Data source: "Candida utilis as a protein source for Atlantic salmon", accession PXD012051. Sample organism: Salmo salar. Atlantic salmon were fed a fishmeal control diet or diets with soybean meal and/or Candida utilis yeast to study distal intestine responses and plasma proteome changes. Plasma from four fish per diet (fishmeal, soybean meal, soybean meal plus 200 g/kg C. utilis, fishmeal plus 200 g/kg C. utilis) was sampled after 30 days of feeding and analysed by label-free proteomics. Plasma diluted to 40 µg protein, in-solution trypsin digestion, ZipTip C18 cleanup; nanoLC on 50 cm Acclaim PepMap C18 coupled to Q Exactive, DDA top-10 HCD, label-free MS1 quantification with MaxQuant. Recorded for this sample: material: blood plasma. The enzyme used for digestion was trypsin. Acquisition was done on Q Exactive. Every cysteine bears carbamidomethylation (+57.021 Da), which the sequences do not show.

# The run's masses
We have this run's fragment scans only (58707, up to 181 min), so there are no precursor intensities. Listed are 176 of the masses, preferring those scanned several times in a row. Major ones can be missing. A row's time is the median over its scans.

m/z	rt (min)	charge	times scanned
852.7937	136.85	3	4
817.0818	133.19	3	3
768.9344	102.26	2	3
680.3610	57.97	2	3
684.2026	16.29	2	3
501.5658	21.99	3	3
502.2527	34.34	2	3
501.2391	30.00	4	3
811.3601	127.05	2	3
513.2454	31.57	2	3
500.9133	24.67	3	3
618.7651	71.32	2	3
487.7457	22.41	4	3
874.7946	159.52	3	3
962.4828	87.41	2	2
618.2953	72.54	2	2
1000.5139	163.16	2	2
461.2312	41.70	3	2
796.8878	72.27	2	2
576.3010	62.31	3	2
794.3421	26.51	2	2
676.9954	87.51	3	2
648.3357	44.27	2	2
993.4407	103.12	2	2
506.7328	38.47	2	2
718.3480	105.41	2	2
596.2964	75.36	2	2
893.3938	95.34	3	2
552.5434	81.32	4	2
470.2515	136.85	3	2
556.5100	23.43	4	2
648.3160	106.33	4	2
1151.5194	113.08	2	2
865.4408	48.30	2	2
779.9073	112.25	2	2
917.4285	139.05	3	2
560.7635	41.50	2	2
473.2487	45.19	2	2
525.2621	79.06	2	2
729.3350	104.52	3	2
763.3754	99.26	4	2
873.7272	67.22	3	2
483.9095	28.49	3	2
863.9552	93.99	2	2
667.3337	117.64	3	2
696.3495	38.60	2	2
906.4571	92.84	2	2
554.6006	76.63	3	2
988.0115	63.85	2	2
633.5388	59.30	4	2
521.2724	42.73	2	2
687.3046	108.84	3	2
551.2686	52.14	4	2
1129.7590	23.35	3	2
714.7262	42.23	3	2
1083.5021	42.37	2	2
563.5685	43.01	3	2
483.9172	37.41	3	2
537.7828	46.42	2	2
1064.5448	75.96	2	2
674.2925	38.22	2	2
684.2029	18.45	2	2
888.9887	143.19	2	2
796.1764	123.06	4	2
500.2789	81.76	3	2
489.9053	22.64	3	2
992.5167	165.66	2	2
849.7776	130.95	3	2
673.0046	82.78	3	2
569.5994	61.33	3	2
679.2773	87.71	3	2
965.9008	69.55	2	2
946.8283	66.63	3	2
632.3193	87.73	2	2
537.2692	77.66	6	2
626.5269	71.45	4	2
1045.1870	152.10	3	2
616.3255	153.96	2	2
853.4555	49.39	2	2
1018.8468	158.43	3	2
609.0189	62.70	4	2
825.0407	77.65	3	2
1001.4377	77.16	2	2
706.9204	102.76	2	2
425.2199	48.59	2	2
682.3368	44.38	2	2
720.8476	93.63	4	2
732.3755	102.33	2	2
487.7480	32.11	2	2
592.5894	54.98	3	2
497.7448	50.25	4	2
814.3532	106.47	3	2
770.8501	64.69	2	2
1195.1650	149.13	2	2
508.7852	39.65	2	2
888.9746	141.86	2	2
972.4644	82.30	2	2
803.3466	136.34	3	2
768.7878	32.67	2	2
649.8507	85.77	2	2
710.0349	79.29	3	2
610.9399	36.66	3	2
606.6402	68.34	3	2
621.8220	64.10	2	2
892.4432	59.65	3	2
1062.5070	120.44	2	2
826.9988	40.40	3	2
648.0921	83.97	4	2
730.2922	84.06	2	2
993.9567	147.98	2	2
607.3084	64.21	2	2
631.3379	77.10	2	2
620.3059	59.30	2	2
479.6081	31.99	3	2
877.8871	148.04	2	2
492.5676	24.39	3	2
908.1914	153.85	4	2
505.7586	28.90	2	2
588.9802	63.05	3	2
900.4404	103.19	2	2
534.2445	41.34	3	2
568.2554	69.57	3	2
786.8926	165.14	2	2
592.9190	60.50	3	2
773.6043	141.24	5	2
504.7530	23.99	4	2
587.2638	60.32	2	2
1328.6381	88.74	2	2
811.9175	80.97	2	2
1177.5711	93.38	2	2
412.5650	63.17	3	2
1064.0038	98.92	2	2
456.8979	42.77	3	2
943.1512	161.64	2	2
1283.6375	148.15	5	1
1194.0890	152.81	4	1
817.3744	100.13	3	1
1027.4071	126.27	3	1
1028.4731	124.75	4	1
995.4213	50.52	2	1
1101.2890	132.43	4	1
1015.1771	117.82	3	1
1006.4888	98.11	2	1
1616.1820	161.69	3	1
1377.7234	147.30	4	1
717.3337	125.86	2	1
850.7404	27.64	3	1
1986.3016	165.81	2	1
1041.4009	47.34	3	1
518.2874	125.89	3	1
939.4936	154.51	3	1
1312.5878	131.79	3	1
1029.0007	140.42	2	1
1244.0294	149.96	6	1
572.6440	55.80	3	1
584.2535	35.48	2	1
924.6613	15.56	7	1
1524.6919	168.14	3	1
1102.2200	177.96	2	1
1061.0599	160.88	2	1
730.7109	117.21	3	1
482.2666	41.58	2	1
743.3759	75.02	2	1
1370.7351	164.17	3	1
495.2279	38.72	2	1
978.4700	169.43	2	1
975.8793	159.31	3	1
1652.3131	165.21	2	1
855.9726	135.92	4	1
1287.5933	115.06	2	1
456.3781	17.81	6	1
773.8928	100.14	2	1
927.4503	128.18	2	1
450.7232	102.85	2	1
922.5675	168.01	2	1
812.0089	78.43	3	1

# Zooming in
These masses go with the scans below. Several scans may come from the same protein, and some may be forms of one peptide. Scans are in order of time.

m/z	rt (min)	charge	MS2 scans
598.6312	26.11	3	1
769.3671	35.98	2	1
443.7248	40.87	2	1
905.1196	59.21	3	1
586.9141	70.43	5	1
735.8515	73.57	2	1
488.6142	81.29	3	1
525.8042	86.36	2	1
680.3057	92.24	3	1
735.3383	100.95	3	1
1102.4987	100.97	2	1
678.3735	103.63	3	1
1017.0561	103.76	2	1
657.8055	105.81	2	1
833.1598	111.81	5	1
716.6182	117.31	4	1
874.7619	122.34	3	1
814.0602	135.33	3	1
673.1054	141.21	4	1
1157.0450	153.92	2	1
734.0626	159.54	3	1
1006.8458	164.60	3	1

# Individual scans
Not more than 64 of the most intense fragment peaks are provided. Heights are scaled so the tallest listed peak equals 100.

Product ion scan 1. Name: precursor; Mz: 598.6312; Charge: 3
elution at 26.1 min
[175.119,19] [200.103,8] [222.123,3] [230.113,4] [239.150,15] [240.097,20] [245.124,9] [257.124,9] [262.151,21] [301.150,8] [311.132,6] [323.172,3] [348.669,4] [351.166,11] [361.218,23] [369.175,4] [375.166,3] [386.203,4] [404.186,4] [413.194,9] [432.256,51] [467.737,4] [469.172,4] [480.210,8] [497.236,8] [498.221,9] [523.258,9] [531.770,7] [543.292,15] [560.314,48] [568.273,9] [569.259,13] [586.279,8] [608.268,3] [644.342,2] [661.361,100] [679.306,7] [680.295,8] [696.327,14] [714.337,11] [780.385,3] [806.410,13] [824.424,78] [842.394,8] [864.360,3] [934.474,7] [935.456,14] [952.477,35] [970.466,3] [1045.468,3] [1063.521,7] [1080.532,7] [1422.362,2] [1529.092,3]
Suggested sequence: QKEEAQQQYTQAVSR [99%]
Marked peaks:
* 175.119 = y(1)
* 200.103 = int. AQ
* 230.113 = int. TQ
* 239.150 = b(2)-H2O
* 245.124 = y(2)-NH3
* 257.124 = int. QQ
* 262.151 = y(2)
* 301.150 = int. TQA
* 348.669 = b(6)-H2O++
* 361.218 = y(3)
* 369.175 = b(3)-NH3
* 386.203 = b(3)
* 413.194 = b(7)-NH3++
* 432.256 = y(4)
* 467.737 = y(8)-H2O++
* 497.236 = b(4)-H2O
* 498.221 = b(4)-NH3
* 531.770 = y(9)-H2O++
* 543.292 = y(5)-NH3
* 560.314 = y(5)
* 568.273 = b(5)-H2O
* 569.259 = b(5)-NH3
* 586.279 = b(5)
* 644.342 = y(6)-NH3
* 661.361 = y(6)
* 696.327 = b(6)-H2O
* 714.337 = b(6)
* 806.410 = y(7)-H2O
* 824.424 = y(7)
* 842.394 = b(7)
* 934.474 = y(8)-H2O
* 935.456 = y(8)-NH3
* 952.477 = y(8)
* 970.466 = b(8)
* 1063.521 = y(9)-NH3
* 1080.532 = y(9)

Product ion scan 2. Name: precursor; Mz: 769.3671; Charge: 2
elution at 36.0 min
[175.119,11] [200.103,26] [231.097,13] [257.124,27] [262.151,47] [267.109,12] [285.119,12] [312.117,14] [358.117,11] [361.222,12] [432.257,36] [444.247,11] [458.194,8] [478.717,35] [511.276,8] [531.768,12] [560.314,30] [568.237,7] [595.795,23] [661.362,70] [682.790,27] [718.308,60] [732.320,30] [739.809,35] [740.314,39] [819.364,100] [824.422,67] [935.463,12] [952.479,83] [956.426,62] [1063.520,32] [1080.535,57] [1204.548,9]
Relative to scan 1, the neutral mass is about 256.15 Da lighter. The peaks in common include scan 1's y(2), y(3), y(4), y(5), y(6), y(7), y(8) and y(9). Moved by the same mass: that scan's b(6) to 458.194 (b(4) here).
Suggested sequence: EEAQQQYTQAVSR [99%]
Marked peaks:
* 175.119 = y(1)
* 200.103 = int. AQ
* 231.097 = a(2)
* 257.124 = int. QQ
* 262.151 = y(2)
* 312.117 = b(3)-H2O
* 361.222 = y(3)
* 432.257 = y(4)
* 458.194 = b(4)
* 531.768 = y(9)-H2O++
* 560.314 = y(5)
* 568.237 = b(5)-H2O
* 595.795 = y(10)-H2O++
* 661.362 = y(6)
* 824.422 = y(7)
* 935.463 = y(8)-NH3
* 952.479 = y(8)
* 1063.520 = y(9)-NH3
* 1080.535 = y(9)

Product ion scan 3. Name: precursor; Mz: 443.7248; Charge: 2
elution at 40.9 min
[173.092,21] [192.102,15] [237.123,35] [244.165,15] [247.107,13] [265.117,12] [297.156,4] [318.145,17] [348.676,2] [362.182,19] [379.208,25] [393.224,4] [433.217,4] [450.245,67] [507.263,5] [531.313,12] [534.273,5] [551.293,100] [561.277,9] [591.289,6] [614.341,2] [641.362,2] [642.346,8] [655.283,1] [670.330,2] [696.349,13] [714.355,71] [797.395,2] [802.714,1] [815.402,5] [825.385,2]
Suggested sequence: ATYTAFGR [99%]
Marked peaks:
* 173.092 = b(2)
* 237.123 = int. TY-CO
* 247.107 = int. TY-H2O
* 265.117 = int. TY
* 318.145 = b(3)-H2O
* 348.676 = y(6)-H2O++
* 362.182 = y(3)-NH3
* 379.208 = y(3)
* 433.217 = y(4)-NH3
* 450.245 = y(4)
* 551.293 = y(5)
* 696.349 = y(6)-H2O
* 714.355 = y(6)
* 797.395 = y(7)-H2O
* 815.402 = y(7)

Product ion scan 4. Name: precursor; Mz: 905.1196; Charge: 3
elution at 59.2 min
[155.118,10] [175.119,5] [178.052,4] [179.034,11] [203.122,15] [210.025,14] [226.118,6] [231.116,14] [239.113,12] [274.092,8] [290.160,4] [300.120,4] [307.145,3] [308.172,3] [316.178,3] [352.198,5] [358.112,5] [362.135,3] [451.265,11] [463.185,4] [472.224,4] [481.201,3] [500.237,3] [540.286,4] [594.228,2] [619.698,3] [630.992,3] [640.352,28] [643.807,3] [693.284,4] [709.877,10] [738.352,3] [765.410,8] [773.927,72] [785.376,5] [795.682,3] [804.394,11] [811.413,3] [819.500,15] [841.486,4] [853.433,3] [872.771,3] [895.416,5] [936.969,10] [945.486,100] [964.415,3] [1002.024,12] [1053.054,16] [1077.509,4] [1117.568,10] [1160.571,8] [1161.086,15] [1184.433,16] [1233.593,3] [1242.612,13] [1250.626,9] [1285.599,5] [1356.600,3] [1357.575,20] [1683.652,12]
Suggested sequence: VMYSETIPMDKPIEARPDSHIQR [90%]
Marked peaks:
* 175.119 = y(1)
* 203.122 = a(2)
* 231.116 = b(2)
* 300.120 = int. PDS
* 472.224 = int. PMDK
* 540.286 = y(9)++
* 640.352 = y(5)
* 693.284 = b(6)-H2O
* 709.877 = y(12)++
* 738.352 = y(6)-NH3
* 765.410 = y(13)-NH3++
* 773.927 = y(13)++
* 936.969 = y(16)-NH3++
* 945.486 = y(16)++
* 1002.024 = y(17)++

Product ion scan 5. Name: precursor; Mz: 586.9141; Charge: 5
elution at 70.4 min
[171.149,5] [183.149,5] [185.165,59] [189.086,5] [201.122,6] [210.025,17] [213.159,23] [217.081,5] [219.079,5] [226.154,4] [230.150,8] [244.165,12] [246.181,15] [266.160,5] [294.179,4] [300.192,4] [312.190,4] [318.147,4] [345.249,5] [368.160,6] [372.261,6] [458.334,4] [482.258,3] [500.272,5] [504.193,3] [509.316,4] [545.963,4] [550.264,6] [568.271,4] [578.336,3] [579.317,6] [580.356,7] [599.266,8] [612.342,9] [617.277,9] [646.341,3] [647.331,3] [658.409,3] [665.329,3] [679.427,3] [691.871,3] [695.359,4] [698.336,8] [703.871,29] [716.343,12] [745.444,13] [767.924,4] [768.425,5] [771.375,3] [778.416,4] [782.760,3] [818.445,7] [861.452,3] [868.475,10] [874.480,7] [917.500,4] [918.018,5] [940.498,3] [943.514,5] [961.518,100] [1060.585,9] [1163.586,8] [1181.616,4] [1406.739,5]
Suggested sequence: YGFVTPLTSMVVTKPQGETSQVAHKPK [99%]
Marked peaks:
* 226.154 = y(2)-H2O
* 244.165 = y(2)
* 294.179 = int. TPL-H2O
* 312.190 = int. TPL
* 318.147 = int. SMV
* 368.160 = b(3)
* 372.261 = y(3)
* 509.316 = y(4)
* 545.963 = y(15)+++
* 550.264 = b(5)-H2O
* 568.271 = b(5)
* 580.356 = y(5)
* 646.341 = y(12)-H2O++
* 665.329 = b(6)
* 679.427 = y(6)
* 695.359 = y(13)-NH3++
* 703.871 = y(13)++
* 767.924 = y(14)++
* 768.425 = y(14)++ iso1
* 778.416 = b(7)
* 818.445 = y(15)++
* 861.452 = b(8)-H2O
* 917.500 = y(17)++
* 1181.616 = y(11)
* 1406.739 = y(13)
Another precursor seems to contribute: LVSESAELVKV, charge 2, m/z 587.34; its peaks: b(2) 213.159, y(2) 246.181, b(3) 300.192, y(3) 345.249, y(4) 458.334, y(6) 658.409, b(7) 716.343, y(7) 745.444, y(9) 961.518, y(10) 1060.585

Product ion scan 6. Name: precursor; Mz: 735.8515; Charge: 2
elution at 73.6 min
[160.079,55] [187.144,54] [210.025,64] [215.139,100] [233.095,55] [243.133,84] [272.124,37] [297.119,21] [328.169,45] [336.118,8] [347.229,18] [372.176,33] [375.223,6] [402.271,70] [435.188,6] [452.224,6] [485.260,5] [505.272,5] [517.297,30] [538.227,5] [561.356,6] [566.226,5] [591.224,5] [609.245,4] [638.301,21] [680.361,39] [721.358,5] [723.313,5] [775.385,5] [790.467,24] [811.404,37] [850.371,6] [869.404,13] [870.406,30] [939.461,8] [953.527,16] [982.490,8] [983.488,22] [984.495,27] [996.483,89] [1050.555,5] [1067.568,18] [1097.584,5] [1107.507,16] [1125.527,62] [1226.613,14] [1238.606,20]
Suggested sequence: MTIEGQMYDGVVK [99%]
Marked peaks:
* 233.095 = b(2)
* 272.124 = int. DGV
* 328.169 = b(3)-H2O
* 336.118 = int. YDG
* 402.271 = y(4)
* 435.188 = int. YDGV
* 517.297 = y(5)
* 680.361 = y(6)
* 811.404 = y(7)
* 939.461 = y(8)
* 996.483 = y(9)
* 1107.507 = y(10)-H2O
* 1125.527 = y(10)
* 1238.606 = y(11)

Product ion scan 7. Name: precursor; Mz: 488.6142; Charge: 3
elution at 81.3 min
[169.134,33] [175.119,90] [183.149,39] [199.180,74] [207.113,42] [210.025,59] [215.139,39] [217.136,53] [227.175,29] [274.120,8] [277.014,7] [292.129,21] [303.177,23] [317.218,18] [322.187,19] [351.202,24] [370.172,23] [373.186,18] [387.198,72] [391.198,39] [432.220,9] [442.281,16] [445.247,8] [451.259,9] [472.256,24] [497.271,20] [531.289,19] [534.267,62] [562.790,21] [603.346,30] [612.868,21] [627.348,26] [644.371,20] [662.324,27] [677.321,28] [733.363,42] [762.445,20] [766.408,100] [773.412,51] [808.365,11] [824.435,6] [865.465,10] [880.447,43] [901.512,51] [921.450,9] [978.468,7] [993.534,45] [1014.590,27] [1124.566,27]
Suggested sequence: IIIMLYERN[Deamidated]GIK [80%]
Marked peaks:
* 199.180 = a(2)
* 227.175 = b(2)
* 317.218 = y(3)
* 432.220 = y(7)-NH3++
* 497.271 = y(8)++
* 562.790 = y(9)++
* 880.447 = y(7)
* 993.534 = y(8)
* 1124.566 = y(9)

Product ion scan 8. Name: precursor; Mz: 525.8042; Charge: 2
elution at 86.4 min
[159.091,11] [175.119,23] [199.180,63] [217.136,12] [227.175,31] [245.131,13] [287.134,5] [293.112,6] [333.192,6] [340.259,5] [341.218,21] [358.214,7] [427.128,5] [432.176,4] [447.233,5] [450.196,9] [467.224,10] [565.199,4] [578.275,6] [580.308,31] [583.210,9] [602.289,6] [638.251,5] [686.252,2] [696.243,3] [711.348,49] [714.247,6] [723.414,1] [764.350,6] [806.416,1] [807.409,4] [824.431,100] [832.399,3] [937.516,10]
Suggested sequence: IIIMLYER [99%]
Marked peaks:
* 175.119 = y(1)
* 199.180 = a(2)
* 217.136 = int. IM-CO
* 227.175 = b(2)
* 245.131 = int. IM
* 287.134 = y(2)-NH3
* 293.112 = int. YE
* 340.259 = b(3)
* 358.214 = int. IIM
* 450.196 = y(3)-NH3
* 467.224 = y(3)
* 580.308 = y(4)
* 711.348 = y(5)
* 806.416 = y(6)-H2O
* 807.409 = y(6)-NH3
* 824.431 = y(6)
* 937.516 = y(7)

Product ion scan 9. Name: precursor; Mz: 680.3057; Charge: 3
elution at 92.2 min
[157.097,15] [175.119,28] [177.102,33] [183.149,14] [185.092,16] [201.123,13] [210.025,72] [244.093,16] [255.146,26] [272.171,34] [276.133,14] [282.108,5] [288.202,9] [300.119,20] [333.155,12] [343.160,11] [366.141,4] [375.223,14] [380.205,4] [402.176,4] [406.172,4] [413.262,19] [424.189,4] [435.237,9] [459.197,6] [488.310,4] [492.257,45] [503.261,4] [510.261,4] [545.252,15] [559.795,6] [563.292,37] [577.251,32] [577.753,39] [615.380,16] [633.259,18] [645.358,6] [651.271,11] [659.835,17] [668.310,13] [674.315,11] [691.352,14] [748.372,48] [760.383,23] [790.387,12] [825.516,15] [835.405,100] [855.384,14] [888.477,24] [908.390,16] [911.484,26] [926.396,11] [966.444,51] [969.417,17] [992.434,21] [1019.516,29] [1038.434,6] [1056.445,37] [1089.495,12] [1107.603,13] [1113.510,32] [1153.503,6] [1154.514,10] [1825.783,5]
Suggested sequence: QGFSGSSFQFMSGQAGYPR [99%]
Marked peaks:
* 175.119 = y(1)
* 255.146 = y(2)-NH3
* 272.171 = y(2)
* 276.133 = int. FQ
* 333.155 = b(3)
* 402.176 = b(4)-H2O
* 435.237 = y(3)
* 459.197 = b(5)-H2O
* 492.257 = y(4)
* 563.292 = y(5)
* 633.259 = b(7)-H2O
* 651.271 = b(7)
* 691.352 = y(6)
* 748.372 = y(7)
* 835.405 = y(8)
* 908.390 = b(9)-H2O
* 926.396 = b(9)
* 966.444 = y(9)
* 1056.445 = b(10)-NH3
* 1113.510 = y(10)

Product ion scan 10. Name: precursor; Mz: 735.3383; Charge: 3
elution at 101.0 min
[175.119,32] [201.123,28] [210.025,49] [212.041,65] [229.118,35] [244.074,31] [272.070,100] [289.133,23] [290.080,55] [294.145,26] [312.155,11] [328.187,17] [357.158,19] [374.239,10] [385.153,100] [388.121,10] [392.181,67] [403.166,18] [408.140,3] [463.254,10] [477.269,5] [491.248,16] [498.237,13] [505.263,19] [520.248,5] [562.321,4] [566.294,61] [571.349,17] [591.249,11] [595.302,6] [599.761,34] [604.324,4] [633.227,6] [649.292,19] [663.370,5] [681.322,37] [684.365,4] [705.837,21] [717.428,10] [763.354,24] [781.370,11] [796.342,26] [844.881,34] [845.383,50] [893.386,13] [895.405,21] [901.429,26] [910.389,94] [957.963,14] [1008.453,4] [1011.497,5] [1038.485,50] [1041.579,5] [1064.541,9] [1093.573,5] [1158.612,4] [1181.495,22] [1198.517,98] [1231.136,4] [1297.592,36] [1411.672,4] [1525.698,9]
Suggested sequence: ECLLYDLVCKNDDYEVR [99%]
Marked peaks:
* 175.119 = y(1)
* 201.123 = int. DL-CO
* 229.118 = int. DL
* 272.070 = b(2)-H2O
* 289.133 = int. CK
* 290.080 = b(2)
* 328.187 = int. DLV
* 385.153 = b(3)-H2O
* 392.181 = int. LYD
* 403.166 = b(3)
* 408.140 = int. DYE
* 491.248 = int. YDLV
* 498.237 = b(4)-H2O
* 505.263 = int. LLYD
* 566.294 = y(4)
* 591.249 = y(9)-NH3++
* 599.761 = y(9)++
* 649.292 = y(10)++
* 681.322 = y(5)
* 705.837 = y(11)++
* 763.354 = y(12)++
* 796.342 = y(6)
* 844.881 = y(13)++
* 845.383 = y(13)++ iso1
* 901.429 = y(14)++
* 910.389 = y(7)
* 957.963 = y(15)++
* 1038.485 = y(8)
* 1181.495 = y(9)-NH3
* 1198.517 = y(9)
* 1297.592 = y(10)
* 1525.698 = y(12)

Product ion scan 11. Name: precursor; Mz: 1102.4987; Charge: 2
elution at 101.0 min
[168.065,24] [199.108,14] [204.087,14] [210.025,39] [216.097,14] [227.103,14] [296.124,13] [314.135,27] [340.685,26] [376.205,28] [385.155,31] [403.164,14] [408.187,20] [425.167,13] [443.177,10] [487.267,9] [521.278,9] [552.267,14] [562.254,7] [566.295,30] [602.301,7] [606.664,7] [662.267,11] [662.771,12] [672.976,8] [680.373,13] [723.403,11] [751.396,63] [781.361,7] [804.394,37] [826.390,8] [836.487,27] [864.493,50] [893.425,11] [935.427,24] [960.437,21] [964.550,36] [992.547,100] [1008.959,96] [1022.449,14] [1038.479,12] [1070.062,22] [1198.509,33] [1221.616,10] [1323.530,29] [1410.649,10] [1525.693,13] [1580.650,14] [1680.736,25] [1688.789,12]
The same neutral mass as scan 10, in a different charge state and at about the same time. The peaks in common include scan 10's b(3), y(4), y(8), y(9) and y(12).
Suggested sequence: ECLLYDLVCKNDDYEVR [90%]
Marked peaks:
* 385.155 = b(3)-H2O
* 403.164 = b(3)
* 566.295 = y(4)
* 1038.479 = y(8)
* 1198.509 = y(9)
* 1410.649 = y(11)
* 1525.693 = y(12)
* 1688.789 = y(13)

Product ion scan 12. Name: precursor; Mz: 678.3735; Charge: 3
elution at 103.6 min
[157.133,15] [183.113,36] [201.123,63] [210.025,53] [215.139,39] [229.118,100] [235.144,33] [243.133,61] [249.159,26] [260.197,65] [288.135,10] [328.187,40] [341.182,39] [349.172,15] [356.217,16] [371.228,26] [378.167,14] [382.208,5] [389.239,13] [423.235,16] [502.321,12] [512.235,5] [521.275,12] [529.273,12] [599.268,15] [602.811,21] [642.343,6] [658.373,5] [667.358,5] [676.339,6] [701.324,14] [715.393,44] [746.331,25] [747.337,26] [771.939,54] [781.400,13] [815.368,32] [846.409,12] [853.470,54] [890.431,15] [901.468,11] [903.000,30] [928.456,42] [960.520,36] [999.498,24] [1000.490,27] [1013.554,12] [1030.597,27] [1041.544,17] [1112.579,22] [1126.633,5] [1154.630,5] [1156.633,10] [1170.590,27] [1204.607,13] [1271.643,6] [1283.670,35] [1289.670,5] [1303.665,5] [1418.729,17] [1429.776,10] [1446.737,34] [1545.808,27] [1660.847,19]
Suggested sequence: IDVYINERPGINFLEIK [99%]
Marked peaks:
* 201.123 = a(2)
* 229.118 = b(2)
* 260.197 = y(2)
* 328.187 = b(3)
* 356.217 = int. LEI
* 371.228 = y(3)-H2O
* 378.167 = int. DVY
* 382.208 = int. PGIN
* 389.239 = y(3)
* 502.321 = y(4)
* 529.273 = int. PGINF
* 658.373 = y(11)++
* 715.393 = y(12)++
* 771.939 = y(13)++
* 853.470 = y(14)++
* 903.000 = y(15)++
* 960.520 = y(16)++
* 1013.554 = y(9)-NH3
* 1030.597 = y(9)
* 1429.776 = y(12)

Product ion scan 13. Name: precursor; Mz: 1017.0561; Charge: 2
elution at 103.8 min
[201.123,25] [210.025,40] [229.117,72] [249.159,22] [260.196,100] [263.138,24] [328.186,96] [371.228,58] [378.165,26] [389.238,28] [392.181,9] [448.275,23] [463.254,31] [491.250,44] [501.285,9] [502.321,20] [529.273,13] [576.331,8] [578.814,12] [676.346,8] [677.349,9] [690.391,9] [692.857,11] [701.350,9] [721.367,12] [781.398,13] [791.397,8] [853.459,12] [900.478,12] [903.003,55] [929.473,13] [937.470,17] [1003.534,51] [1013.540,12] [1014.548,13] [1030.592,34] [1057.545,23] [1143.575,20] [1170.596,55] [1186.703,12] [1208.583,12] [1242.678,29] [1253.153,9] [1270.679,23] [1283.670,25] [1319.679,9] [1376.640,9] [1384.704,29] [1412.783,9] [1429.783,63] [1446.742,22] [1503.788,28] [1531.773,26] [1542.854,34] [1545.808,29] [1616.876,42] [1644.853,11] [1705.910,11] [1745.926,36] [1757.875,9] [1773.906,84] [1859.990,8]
Same neutral mass as scan 12, at another charge and at about the same time. The peaks in common include that scan's b(3), y(2), y(3), y(4), y(9), y(12), y(14)++ and y(15)++.
Suggested sequence: IDVYINERPGINFLEIK [99%]
Marked peaks:
* 201.123 = a(2)
* 229.117 = b(2)
* 260.196 = y(2)
* 263.138 = int. VY
* 328.186 = b(3)
* 371.228 = y(3)-H2O
* 378.165 = int. DVY
* 389.238 = y(3)
* 463.254 = a(4)
* 491.250 = b(4)
* 502.321 = y(4)
* 529.273 = int. PGINF
* 692.857 = b(12)++
* 701.350 = b(6)-NH3
* 853.459 = y(14)++
* 903.003 = y(15)++
* 1003.534 = b(8)
* 1030.592 = y(9)
* 1186.703 = y(10)
* 1242.678 = a(11)
* 1270.679 = b(11)
* 1384.704 = b(12)
* 1429.783 = y(12)
* 1503.788 = a(13)
* 1531.773 = b(13)
* 1542.854 = y(13)
* 1616.876 = a(14)
* 1644.853 = b(14)
* 1705.910 = y(14)
* 1773.906 = b(15)

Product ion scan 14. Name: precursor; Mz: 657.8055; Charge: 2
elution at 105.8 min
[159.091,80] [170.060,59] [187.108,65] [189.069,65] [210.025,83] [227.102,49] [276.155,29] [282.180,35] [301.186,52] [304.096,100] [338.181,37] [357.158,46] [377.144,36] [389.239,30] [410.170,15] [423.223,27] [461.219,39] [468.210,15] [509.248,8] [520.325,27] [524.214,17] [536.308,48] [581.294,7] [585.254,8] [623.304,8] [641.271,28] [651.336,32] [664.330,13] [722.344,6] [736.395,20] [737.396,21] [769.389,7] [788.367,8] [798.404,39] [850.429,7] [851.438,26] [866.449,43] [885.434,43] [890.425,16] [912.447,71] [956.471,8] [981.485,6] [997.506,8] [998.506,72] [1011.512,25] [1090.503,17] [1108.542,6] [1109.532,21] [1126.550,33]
Suggested sequence: GMDVNFDFLEK [99%]
Marked peaks:
* 189.069 = b(2)
* 276.155 = y(2)
* 304.096 = b(3)
* 377.144 = int. NFD
* 389.239 = y(3)
* 410.170 = int. FDF
* 524.214 = int. NFDF
* 536.308 = y(4)
* 651.336 = y(5)
* 798.404 = y(6)
* 912.447 = y(7)
* 1011.512 = y(8)
* 1126.550 = y(9)

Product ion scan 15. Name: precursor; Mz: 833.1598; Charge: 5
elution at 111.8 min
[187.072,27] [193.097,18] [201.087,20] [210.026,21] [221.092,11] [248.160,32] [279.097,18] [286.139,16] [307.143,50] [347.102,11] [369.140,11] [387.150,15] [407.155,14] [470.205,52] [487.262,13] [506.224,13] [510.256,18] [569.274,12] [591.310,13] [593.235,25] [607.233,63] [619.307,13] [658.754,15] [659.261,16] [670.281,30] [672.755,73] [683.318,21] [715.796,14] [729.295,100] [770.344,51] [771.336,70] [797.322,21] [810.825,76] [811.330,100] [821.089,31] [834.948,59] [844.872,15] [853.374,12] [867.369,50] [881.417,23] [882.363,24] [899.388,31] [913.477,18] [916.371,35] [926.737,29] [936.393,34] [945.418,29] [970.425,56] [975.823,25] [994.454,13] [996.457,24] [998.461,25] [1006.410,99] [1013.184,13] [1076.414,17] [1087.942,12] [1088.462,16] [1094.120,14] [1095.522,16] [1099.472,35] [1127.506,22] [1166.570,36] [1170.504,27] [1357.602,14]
Suggested sequence: RNPWSCDCHMLYLYDYVAEHGHMVEDLSNVYCK [99%]
Marked peaks:
* 201.087 = int. AE
* 279.097 = int. YD
* 307.143 = y(2)
* 470.205 = y(3)
* 569.274 = y(4)
* 607.233 = b(9)++
* 672.755 = b(10)++
* 683.318 = y(5)
* 729.295 = b(11)++
* 770.344 = y(6)
* 810.825 = b(12)++
* 811.330 = b(12)++ iso1
* 844.872 = y(14)++
* 867.369 = b(13)++
* 916.371 = b(7)
* 936.393 = y(16)-NH3++
* 994.454 = y(17)++
* 998.461 = y(8)
* 1006.410 = b(15)++
* 1076.414 = b(8)
* 1087.942 = b(16)++
* 1127.506 = y(9)
* 1357.602 = y(11)
Another precursor seems to contribute: GYGEVLTTCCGEAEAQTCFDTK, charge 3, m/z 833.02; its peaks: b(2) 221.092, y(2) 248.160, b(4) 407.155, b(5) 506.224, y(4) 510.256, b(6) 619.307, y(5) 670.281, y(6) 771.336, y(7) 899.388, y(8) 970.425, y(9) 1099.472, y(10) 1170.504

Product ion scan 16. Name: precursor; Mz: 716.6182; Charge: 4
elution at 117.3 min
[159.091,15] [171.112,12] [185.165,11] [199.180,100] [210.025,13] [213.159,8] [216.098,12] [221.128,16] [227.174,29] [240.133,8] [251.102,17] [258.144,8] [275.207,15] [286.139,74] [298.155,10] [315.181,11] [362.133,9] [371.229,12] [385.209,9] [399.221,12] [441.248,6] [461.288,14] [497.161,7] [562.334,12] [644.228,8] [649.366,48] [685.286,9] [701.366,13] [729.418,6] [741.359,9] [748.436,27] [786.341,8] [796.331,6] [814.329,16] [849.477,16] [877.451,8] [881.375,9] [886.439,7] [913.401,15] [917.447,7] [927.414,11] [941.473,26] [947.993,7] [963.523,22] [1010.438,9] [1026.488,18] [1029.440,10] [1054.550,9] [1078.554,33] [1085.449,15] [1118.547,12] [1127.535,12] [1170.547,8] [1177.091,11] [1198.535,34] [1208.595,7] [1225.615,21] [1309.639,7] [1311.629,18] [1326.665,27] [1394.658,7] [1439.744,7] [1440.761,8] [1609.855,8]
Suggested sequence: ILGDLVEDDHFGLITFDNTVSTWKK [99%]
Marked peaks:
* 159.091 = W immonium
* 171.112 = int. LG
* 185.165 = int. LV-CO
* 199.180 = a(2)
* 213.159 = int. LV
* 216.098 = int. NT
* 227.174 = b(2)
* 275.207 = y(2)
* 286.139 = int. LGD
* 315.181 = int. WK
* 371.229 = a(4)
* 385.209 = int. GDLV
* 399.221 = b(4)
* 461.288 = y(3)
* 497.161 = int. EDDH
* 562.334 = y(4)
* 649.366 = y(5)
* 748.436 = y(6)
* 849.477 = y(7)
* 917.447 = y(24)+++
* 963.523 = y(8)
* 1078.554 = y(9)
* 1118.547 = y(19)-NH3++
* 1208.595 = y(10)-NH3
* 1225.615 = y(10)
* 1309.639 = y(11)-NH3
* 1311.629 = b(12)
* 1326.665 = y(11)
* 1439.744 = y(12)
* 1609.855 = y(14)

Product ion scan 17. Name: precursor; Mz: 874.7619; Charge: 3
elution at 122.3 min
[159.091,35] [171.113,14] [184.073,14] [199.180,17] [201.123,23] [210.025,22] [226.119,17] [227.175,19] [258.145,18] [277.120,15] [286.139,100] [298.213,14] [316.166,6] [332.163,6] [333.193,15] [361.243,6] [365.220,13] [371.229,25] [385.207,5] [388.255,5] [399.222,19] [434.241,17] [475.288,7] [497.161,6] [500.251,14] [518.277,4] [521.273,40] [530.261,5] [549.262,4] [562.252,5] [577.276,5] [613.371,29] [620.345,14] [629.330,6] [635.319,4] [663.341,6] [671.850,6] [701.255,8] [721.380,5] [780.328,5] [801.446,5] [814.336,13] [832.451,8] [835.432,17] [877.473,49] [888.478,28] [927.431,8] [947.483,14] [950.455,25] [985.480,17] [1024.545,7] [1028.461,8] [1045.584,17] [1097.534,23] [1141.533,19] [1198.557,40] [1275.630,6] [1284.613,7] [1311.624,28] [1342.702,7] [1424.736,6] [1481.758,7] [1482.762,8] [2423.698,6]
Suggested sequence: LGDLVEDDHFGLITFDNTVSTWK [99%]
Marked peaks:
* 159.091 = W immonium
* 171.113 = b(2)
* 199.180 = int. LI-CO
* 201.123 = int. TV
* 227.175 = int. LI
* 258.145 = a(3)
* 286.139 = b(3)
* 316.166 = y(2)-NH3
* 333.193 = y(2)
* 371.229 = a(4)
* 385.207 = int. GDLV
* 399.222 = b(4)
* 434.241 = y(3)
* 497.161 = int. EDDH
* 521.273 = y(4)
* 549.262 = y(9)++
* 562.252 = b(10)-H2O++
* 620.345 = y(5)
* 721.380 = y(6)
* 835.432 = y(7)
* 950.455 = y(8)
* 1097.534 = y(9)
* 1141.533 = b(10)
* 1198.557 = b(11)
* 1311.624 = b(12)
* 1424.736 = y(12)
* 1481.758 = y(13)
* 1482.762 = y(13) iso1

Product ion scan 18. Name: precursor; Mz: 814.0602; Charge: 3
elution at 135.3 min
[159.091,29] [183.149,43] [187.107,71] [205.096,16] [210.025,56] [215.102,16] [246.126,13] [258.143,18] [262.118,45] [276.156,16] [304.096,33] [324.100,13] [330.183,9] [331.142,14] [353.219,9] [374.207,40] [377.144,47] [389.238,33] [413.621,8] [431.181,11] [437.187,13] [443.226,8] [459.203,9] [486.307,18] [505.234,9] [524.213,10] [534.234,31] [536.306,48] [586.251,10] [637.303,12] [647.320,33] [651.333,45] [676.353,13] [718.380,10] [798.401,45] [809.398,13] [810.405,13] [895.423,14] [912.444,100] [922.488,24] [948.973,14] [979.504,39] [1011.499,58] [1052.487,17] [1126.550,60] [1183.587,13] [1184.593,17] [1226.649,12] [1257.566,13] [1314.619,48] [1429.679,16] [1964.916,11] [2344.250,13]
Relative to scan 14, this peptide measures about 1125.56 Da heavier. Recurring here: scan 14's y(2), y(3), y(4), y(5), y(6), y(7), y(8) and y(9). Moved by the same mass: that scan's b(2) to 1314.619 (b(11) here), b(3) to 1429.679 (b(12) here).
Suggested sequence: KFPLYCLGFGMDVNFDFLEK [99%]
Marked peaks:
* 187.107 = int. DV-CO
* 205.096 = int. GF
* 215.102 = int. DV
* 258.143 = y(2)-H2O
* 262.118 = int. NF
* 276.156 = y(2)
* 304.096 = int. GMD
* 324.100 = int. YC
* 331.142 = int. CLG
* 374.207 = int. PLY
* 377.144 = int. NFD
* 389.238 = y(3)
* 437.187 = int. LYC
* 486.307 = b(4)
* 524.213 = int. NFDF
* 534.234 = int. PLYC
* 536.306 = y(4)
* 647.320 = int. PLYCL
* 651.333 = y(5)
* 798.401 = y(6)
* 809.398 = b(6)
* 895.423 = b(15)++
* 912.444 = y(7)
* 922.488 = b(7)
* 979.504 = b(8)
* 1011.499 = y(8)
* 1126.550 = y(9)
* 1183.587 = b(10)
* 1184.593 = b(10) iso1
* 1257.566 = y(10)
* 1314.619 = b(11)
* 1429.679 = b(12)

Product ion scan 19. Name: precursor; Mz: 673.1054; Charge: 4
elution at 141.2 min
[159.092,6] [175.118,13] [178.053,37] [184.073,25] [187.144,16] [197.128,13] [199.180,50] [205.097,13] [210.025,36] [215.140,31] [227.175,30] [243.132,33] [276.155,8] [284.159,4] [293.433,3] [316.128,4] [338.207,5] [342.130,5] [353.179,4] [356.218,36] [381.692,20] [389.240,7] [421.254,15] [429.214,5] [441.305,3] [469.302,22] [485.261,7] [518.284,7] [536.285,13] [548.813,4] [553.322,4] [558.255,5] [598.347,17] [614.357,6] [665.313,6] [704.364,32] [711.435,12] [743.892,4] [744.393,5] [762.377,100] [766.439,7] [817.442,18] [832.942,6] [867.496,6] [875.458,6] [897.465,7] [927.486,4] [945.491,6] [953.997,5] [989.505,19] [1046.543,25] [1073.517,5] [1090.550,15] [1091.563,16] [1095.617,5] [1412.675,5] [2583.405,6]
Suggested sequence: LTSLTHLFLSMNQLTNLPEDVFR [99%]
Marked peaks:
* 175.118 = y(1)
* 187.144 = a(2)
* 197.128 = b(2)-H2O
* 215.140 = b(2)
* 284.159 = b(3)-H2O
* 342.130 = int. PED
* 381.692 = y(6)++
* 421.254 = y(3)
* 536.285 = y(4)
* 665.313 = y(5)
* 743.892 = b(13)++
* 744.393 = b(13)++ iso1
* 762.377 = y(6)
* 766.439 = b(7)
* 875.458 = y(7)
* 989.505 = y(8)
* 1073.517 = y(9)-NH3
* 1090.550 = y(9)
* 1091.563 = y(9) iso1
* 1095.617 = b(10)-H2O

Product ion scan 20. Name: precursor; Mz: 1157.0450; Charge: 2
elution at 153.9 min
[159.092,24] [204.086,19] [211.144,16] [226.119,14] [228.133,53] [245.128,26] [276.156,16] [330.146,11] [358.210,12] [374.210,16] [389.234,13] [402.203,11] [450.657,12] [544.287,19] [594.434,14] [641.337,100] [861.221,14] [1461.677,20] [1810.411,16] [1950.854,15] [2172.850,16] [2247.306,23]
Suggested sequence: FPLYCLGFGMDVNFDFLEK via the M+1 peak [90%]
Marked peaks:
* 245.128 = b(2)
* 276.156 = y(2)
* 358.210 = b(3)
* 389.234 = y(3)
* 1461.677 = y(12)

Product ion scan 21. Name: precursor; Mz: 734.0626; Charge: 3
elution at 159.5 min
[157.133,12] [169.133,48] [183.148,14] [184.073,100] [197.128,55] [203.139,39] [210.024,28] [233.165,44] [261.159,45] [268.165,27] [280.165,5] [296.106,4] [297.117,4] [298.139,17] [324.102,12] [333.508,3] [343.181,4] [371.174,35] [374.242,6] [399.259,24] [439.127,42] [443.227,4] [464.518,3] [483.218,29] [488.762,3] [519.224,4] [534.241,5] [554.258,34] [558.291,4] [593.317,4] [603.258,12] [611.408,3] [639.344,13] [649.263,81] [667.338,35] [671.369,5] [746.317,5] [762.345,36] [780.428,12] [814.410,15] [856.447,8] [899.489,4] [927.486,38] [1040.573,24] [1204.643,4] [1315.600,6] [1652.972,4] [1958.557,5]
Suggested sequence: FLLPAEGQALPLCYDIPVAL [90%]
Marked peaks:
* 203.139 = y(2)
* 233.165 = a(2)
* 261.159 = b(2)
* 268.165 = int. PVA
* 298.139 = int. PAE
* 371.174 = int. PLC
* 374.242 = b(3)
* 399.259 = y(4)
* 439.127 = int. CYD
* 483.218 = int. PAEGQ
* 554.258 = int. PAEGQA
* 649.263 = int. PLCYD
* 671.369 = b(6)
* 762.345 = int. PLCYDI
* 856.447 = b(8)
* 899.489 = a(9)
* 927.486 = b(9)
* 1040.573 = b(10)

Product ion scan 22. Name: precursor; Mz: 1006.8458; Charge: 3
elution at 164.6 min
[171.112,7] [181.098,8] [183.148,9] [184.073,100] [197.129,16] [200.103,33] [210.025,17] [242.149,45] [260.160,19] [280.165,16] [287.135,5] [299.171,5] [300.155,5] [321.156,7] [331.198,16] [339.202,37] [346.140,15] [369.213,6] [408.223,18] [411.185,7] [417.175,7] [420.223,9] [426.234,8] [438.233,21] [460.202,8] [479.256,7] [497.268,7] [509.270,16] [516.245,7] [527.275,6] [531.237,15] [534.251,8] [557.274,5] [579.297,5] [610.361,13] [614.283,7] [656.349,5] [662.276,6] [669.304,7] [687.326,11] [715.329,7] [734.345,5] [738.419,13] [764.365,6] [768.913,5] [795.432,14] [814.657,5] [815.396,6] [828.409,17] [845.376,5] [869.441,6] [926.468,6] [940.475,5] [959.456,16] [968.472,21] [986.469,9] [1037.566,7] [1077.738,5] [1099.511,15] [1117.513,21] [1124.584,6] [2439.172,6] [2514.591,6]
Suggested sequence: SAPTVACWLMPLQSALQGELADFTVAQL via the M+1 peak [60%]
Marked peaks:
* 242.149 = y(2)-H2O
* 260.160 = y(2)
* 287.135 = int. QSA
* 299.171 = int. LQG
* 300.155 = int. GEL
* 331.198 = y(3)
* 339.202 = int. PLQ
* 369.213 = int. APTV
* 426.234 = int. PLQS
* 438.233 = b(5)-H2O
* 460.202 = int. CWL
* 497.268 = int. PLQSA
* 509.270 = b(6)-H2O
* 527.275 = b(6)
* 531.237 = int. ACWL
* 669.304 = b(7)-H2O
* 687.326 = b(7)
* 968.472 = b(9)-H2O
* 986.469 = b(9)
* 1099.511 = b(10)-H2O
* 1117.513 = b(10)

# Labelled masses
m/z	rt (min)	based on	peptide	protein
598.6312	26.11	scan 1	QKEEAQQQYTQAVSR	Inter-alpha-trypsin inhibitor heavy chain H3 isoform X1 (A0A1S3P657)
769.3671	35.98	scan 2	EEAQQQYTQAVSR	Inter-alpha-trypsin inhibitor heavy chain H3 isoform X1 (A0A1S3P657)
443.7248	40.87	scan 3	ATYTAFGR	HEBP2
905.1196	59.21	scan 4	VMYSETIPMDKPIEARPDSHIQR	Inter-alpha-trypsin inhibitor heavy chain H3 isoform X1 (A0A1S3P657)
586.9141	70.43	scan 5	YGFVTPLTSMVVTKPQGETSQVAHKPK	Inter-alpha-trypsin inhibitor heavy chain H3 isoform X1 (A0A1S3P657)
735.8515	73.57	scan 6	MTIEGQMYDGVVK	Inter-alpha-trypsin inhibitor heavy chain H3 isoform X1 (A0A1S3P657)
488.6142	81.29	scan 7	IIIMLYERN[Deamidated]GIK (uncertain)	Inter-alpha-trypsin inhibitor heavy chain H3 isoform X1 (A0A1S3P657), if the peptide is right
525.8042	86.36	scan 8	IIIMLYER	Inter-alpha-trypsin inhibitor heavy chain H3 isoform X1 (A0A1S3P657)
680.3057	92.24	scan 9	QGFSGSSFQFMSGQAGYPR	Inter-alpha-trypsin inhibitor heavy chain H3 isoform X1 (A0A1S3P657)
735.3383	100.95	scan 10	ECLLYDLVCKNDDYEVR	HEBP2
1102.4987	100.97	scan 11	ECLLYDLVCKNDDYEVR	HEBP2
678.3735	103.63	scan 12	IDVYINERPGINFLEIK	Inter-alpha-trypsin inhibitor heavy chain H3 isoform X1 (A0A1S3P657)
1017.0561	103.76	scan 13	IDVYINERPGINFLEIK	Inter-alpha-trypsin inhibitor heavy chain H3 isoform X1 (A0A1S3P657)
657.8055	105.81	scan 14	GMDVNFDFLEK	Inter-alpha-trypsin inhibitor heavy chain H3 isoform X1 (A0A1S3P657)
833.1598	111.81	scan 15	RNPWSCDCHMLYLYDYVAEHGHMVEDLSNVYCK	Carboxypeptidase N subunit 2 (A0A1S3QZ02)
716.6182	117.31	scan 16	ILGDLVEDDHFGLITFDNTVSTWKK	Inter-alpha-trypsin inhibitor heavy chain H3 isoform X1 (A0A1S3P657)
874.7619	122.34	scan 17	LGDLVEDDHFGLITFDNTVSTWK	Inter-alpha-trypsin inhibitor heavy chain H3 isoform X1 (A0A1S3P657)
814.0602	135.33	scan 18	KFPLYCLGFGMDVNFDFLEK	Inter-alpha-trypsin inhibitor heavy chain H3 isoform X1 (A0A1S3P657)
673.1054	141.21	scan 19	LTSLTHLFLSMNQLTNLPEDVFR	Carboxypeptidase N subunit 2 (A0A1S3QZ02)
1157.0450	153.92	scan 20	FPLYCLGFGMDVNFDFLEK via the M+1 peak	Inter-alpha-trypsin inhibitor heavy chain H3 isoform X1 (A0A1S3P657)
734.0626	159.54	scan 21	FLLPAEGQALPLCYDIPVAL	Inter-alpha-trypsin inhibitor heavy chain H3 isoform X1 (A0A1S3P657)
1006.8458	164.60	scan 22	SAPTVACWLMPLQSALQGELADFTVAQL via the M+1 peak (uncertain)	Inter-alpha-trypsin inhibitor heavy chain H3 isoform X1 (A0A1S3P657), if the peptide is right

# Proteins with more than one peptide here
- Scans 1, 2, 4, 5, 6, 8, 9, 12, 13, 14, 16, 17, 18, 20 and 21: 14 peptides of Inter-alpha-trypsin inhibitor heavy chain H3 isoform X1 (LOC106583443, A0A1S3P657). These scans cover residues 81-108, 171-187, 297-321, 401-420, 508-530, 566-592, 602-620, 727-746 and 834-841 of its 929 residues. Scans 7 and 22 may belong here too.
- Scans 3, 10 and 11: 2 peptides of Heme-binding protein 1 (HEBP2, B5XAZ1). These scans cover residues 34-50 and 70-77 of its 215 residues.
- Scans 15 and 19: 2 peptides of Carboxypeptidase N subunit 2 (zgc:153913, A0A1S3QZ02). These scans cover residues 291-313 and 397-429 of its 532 residues.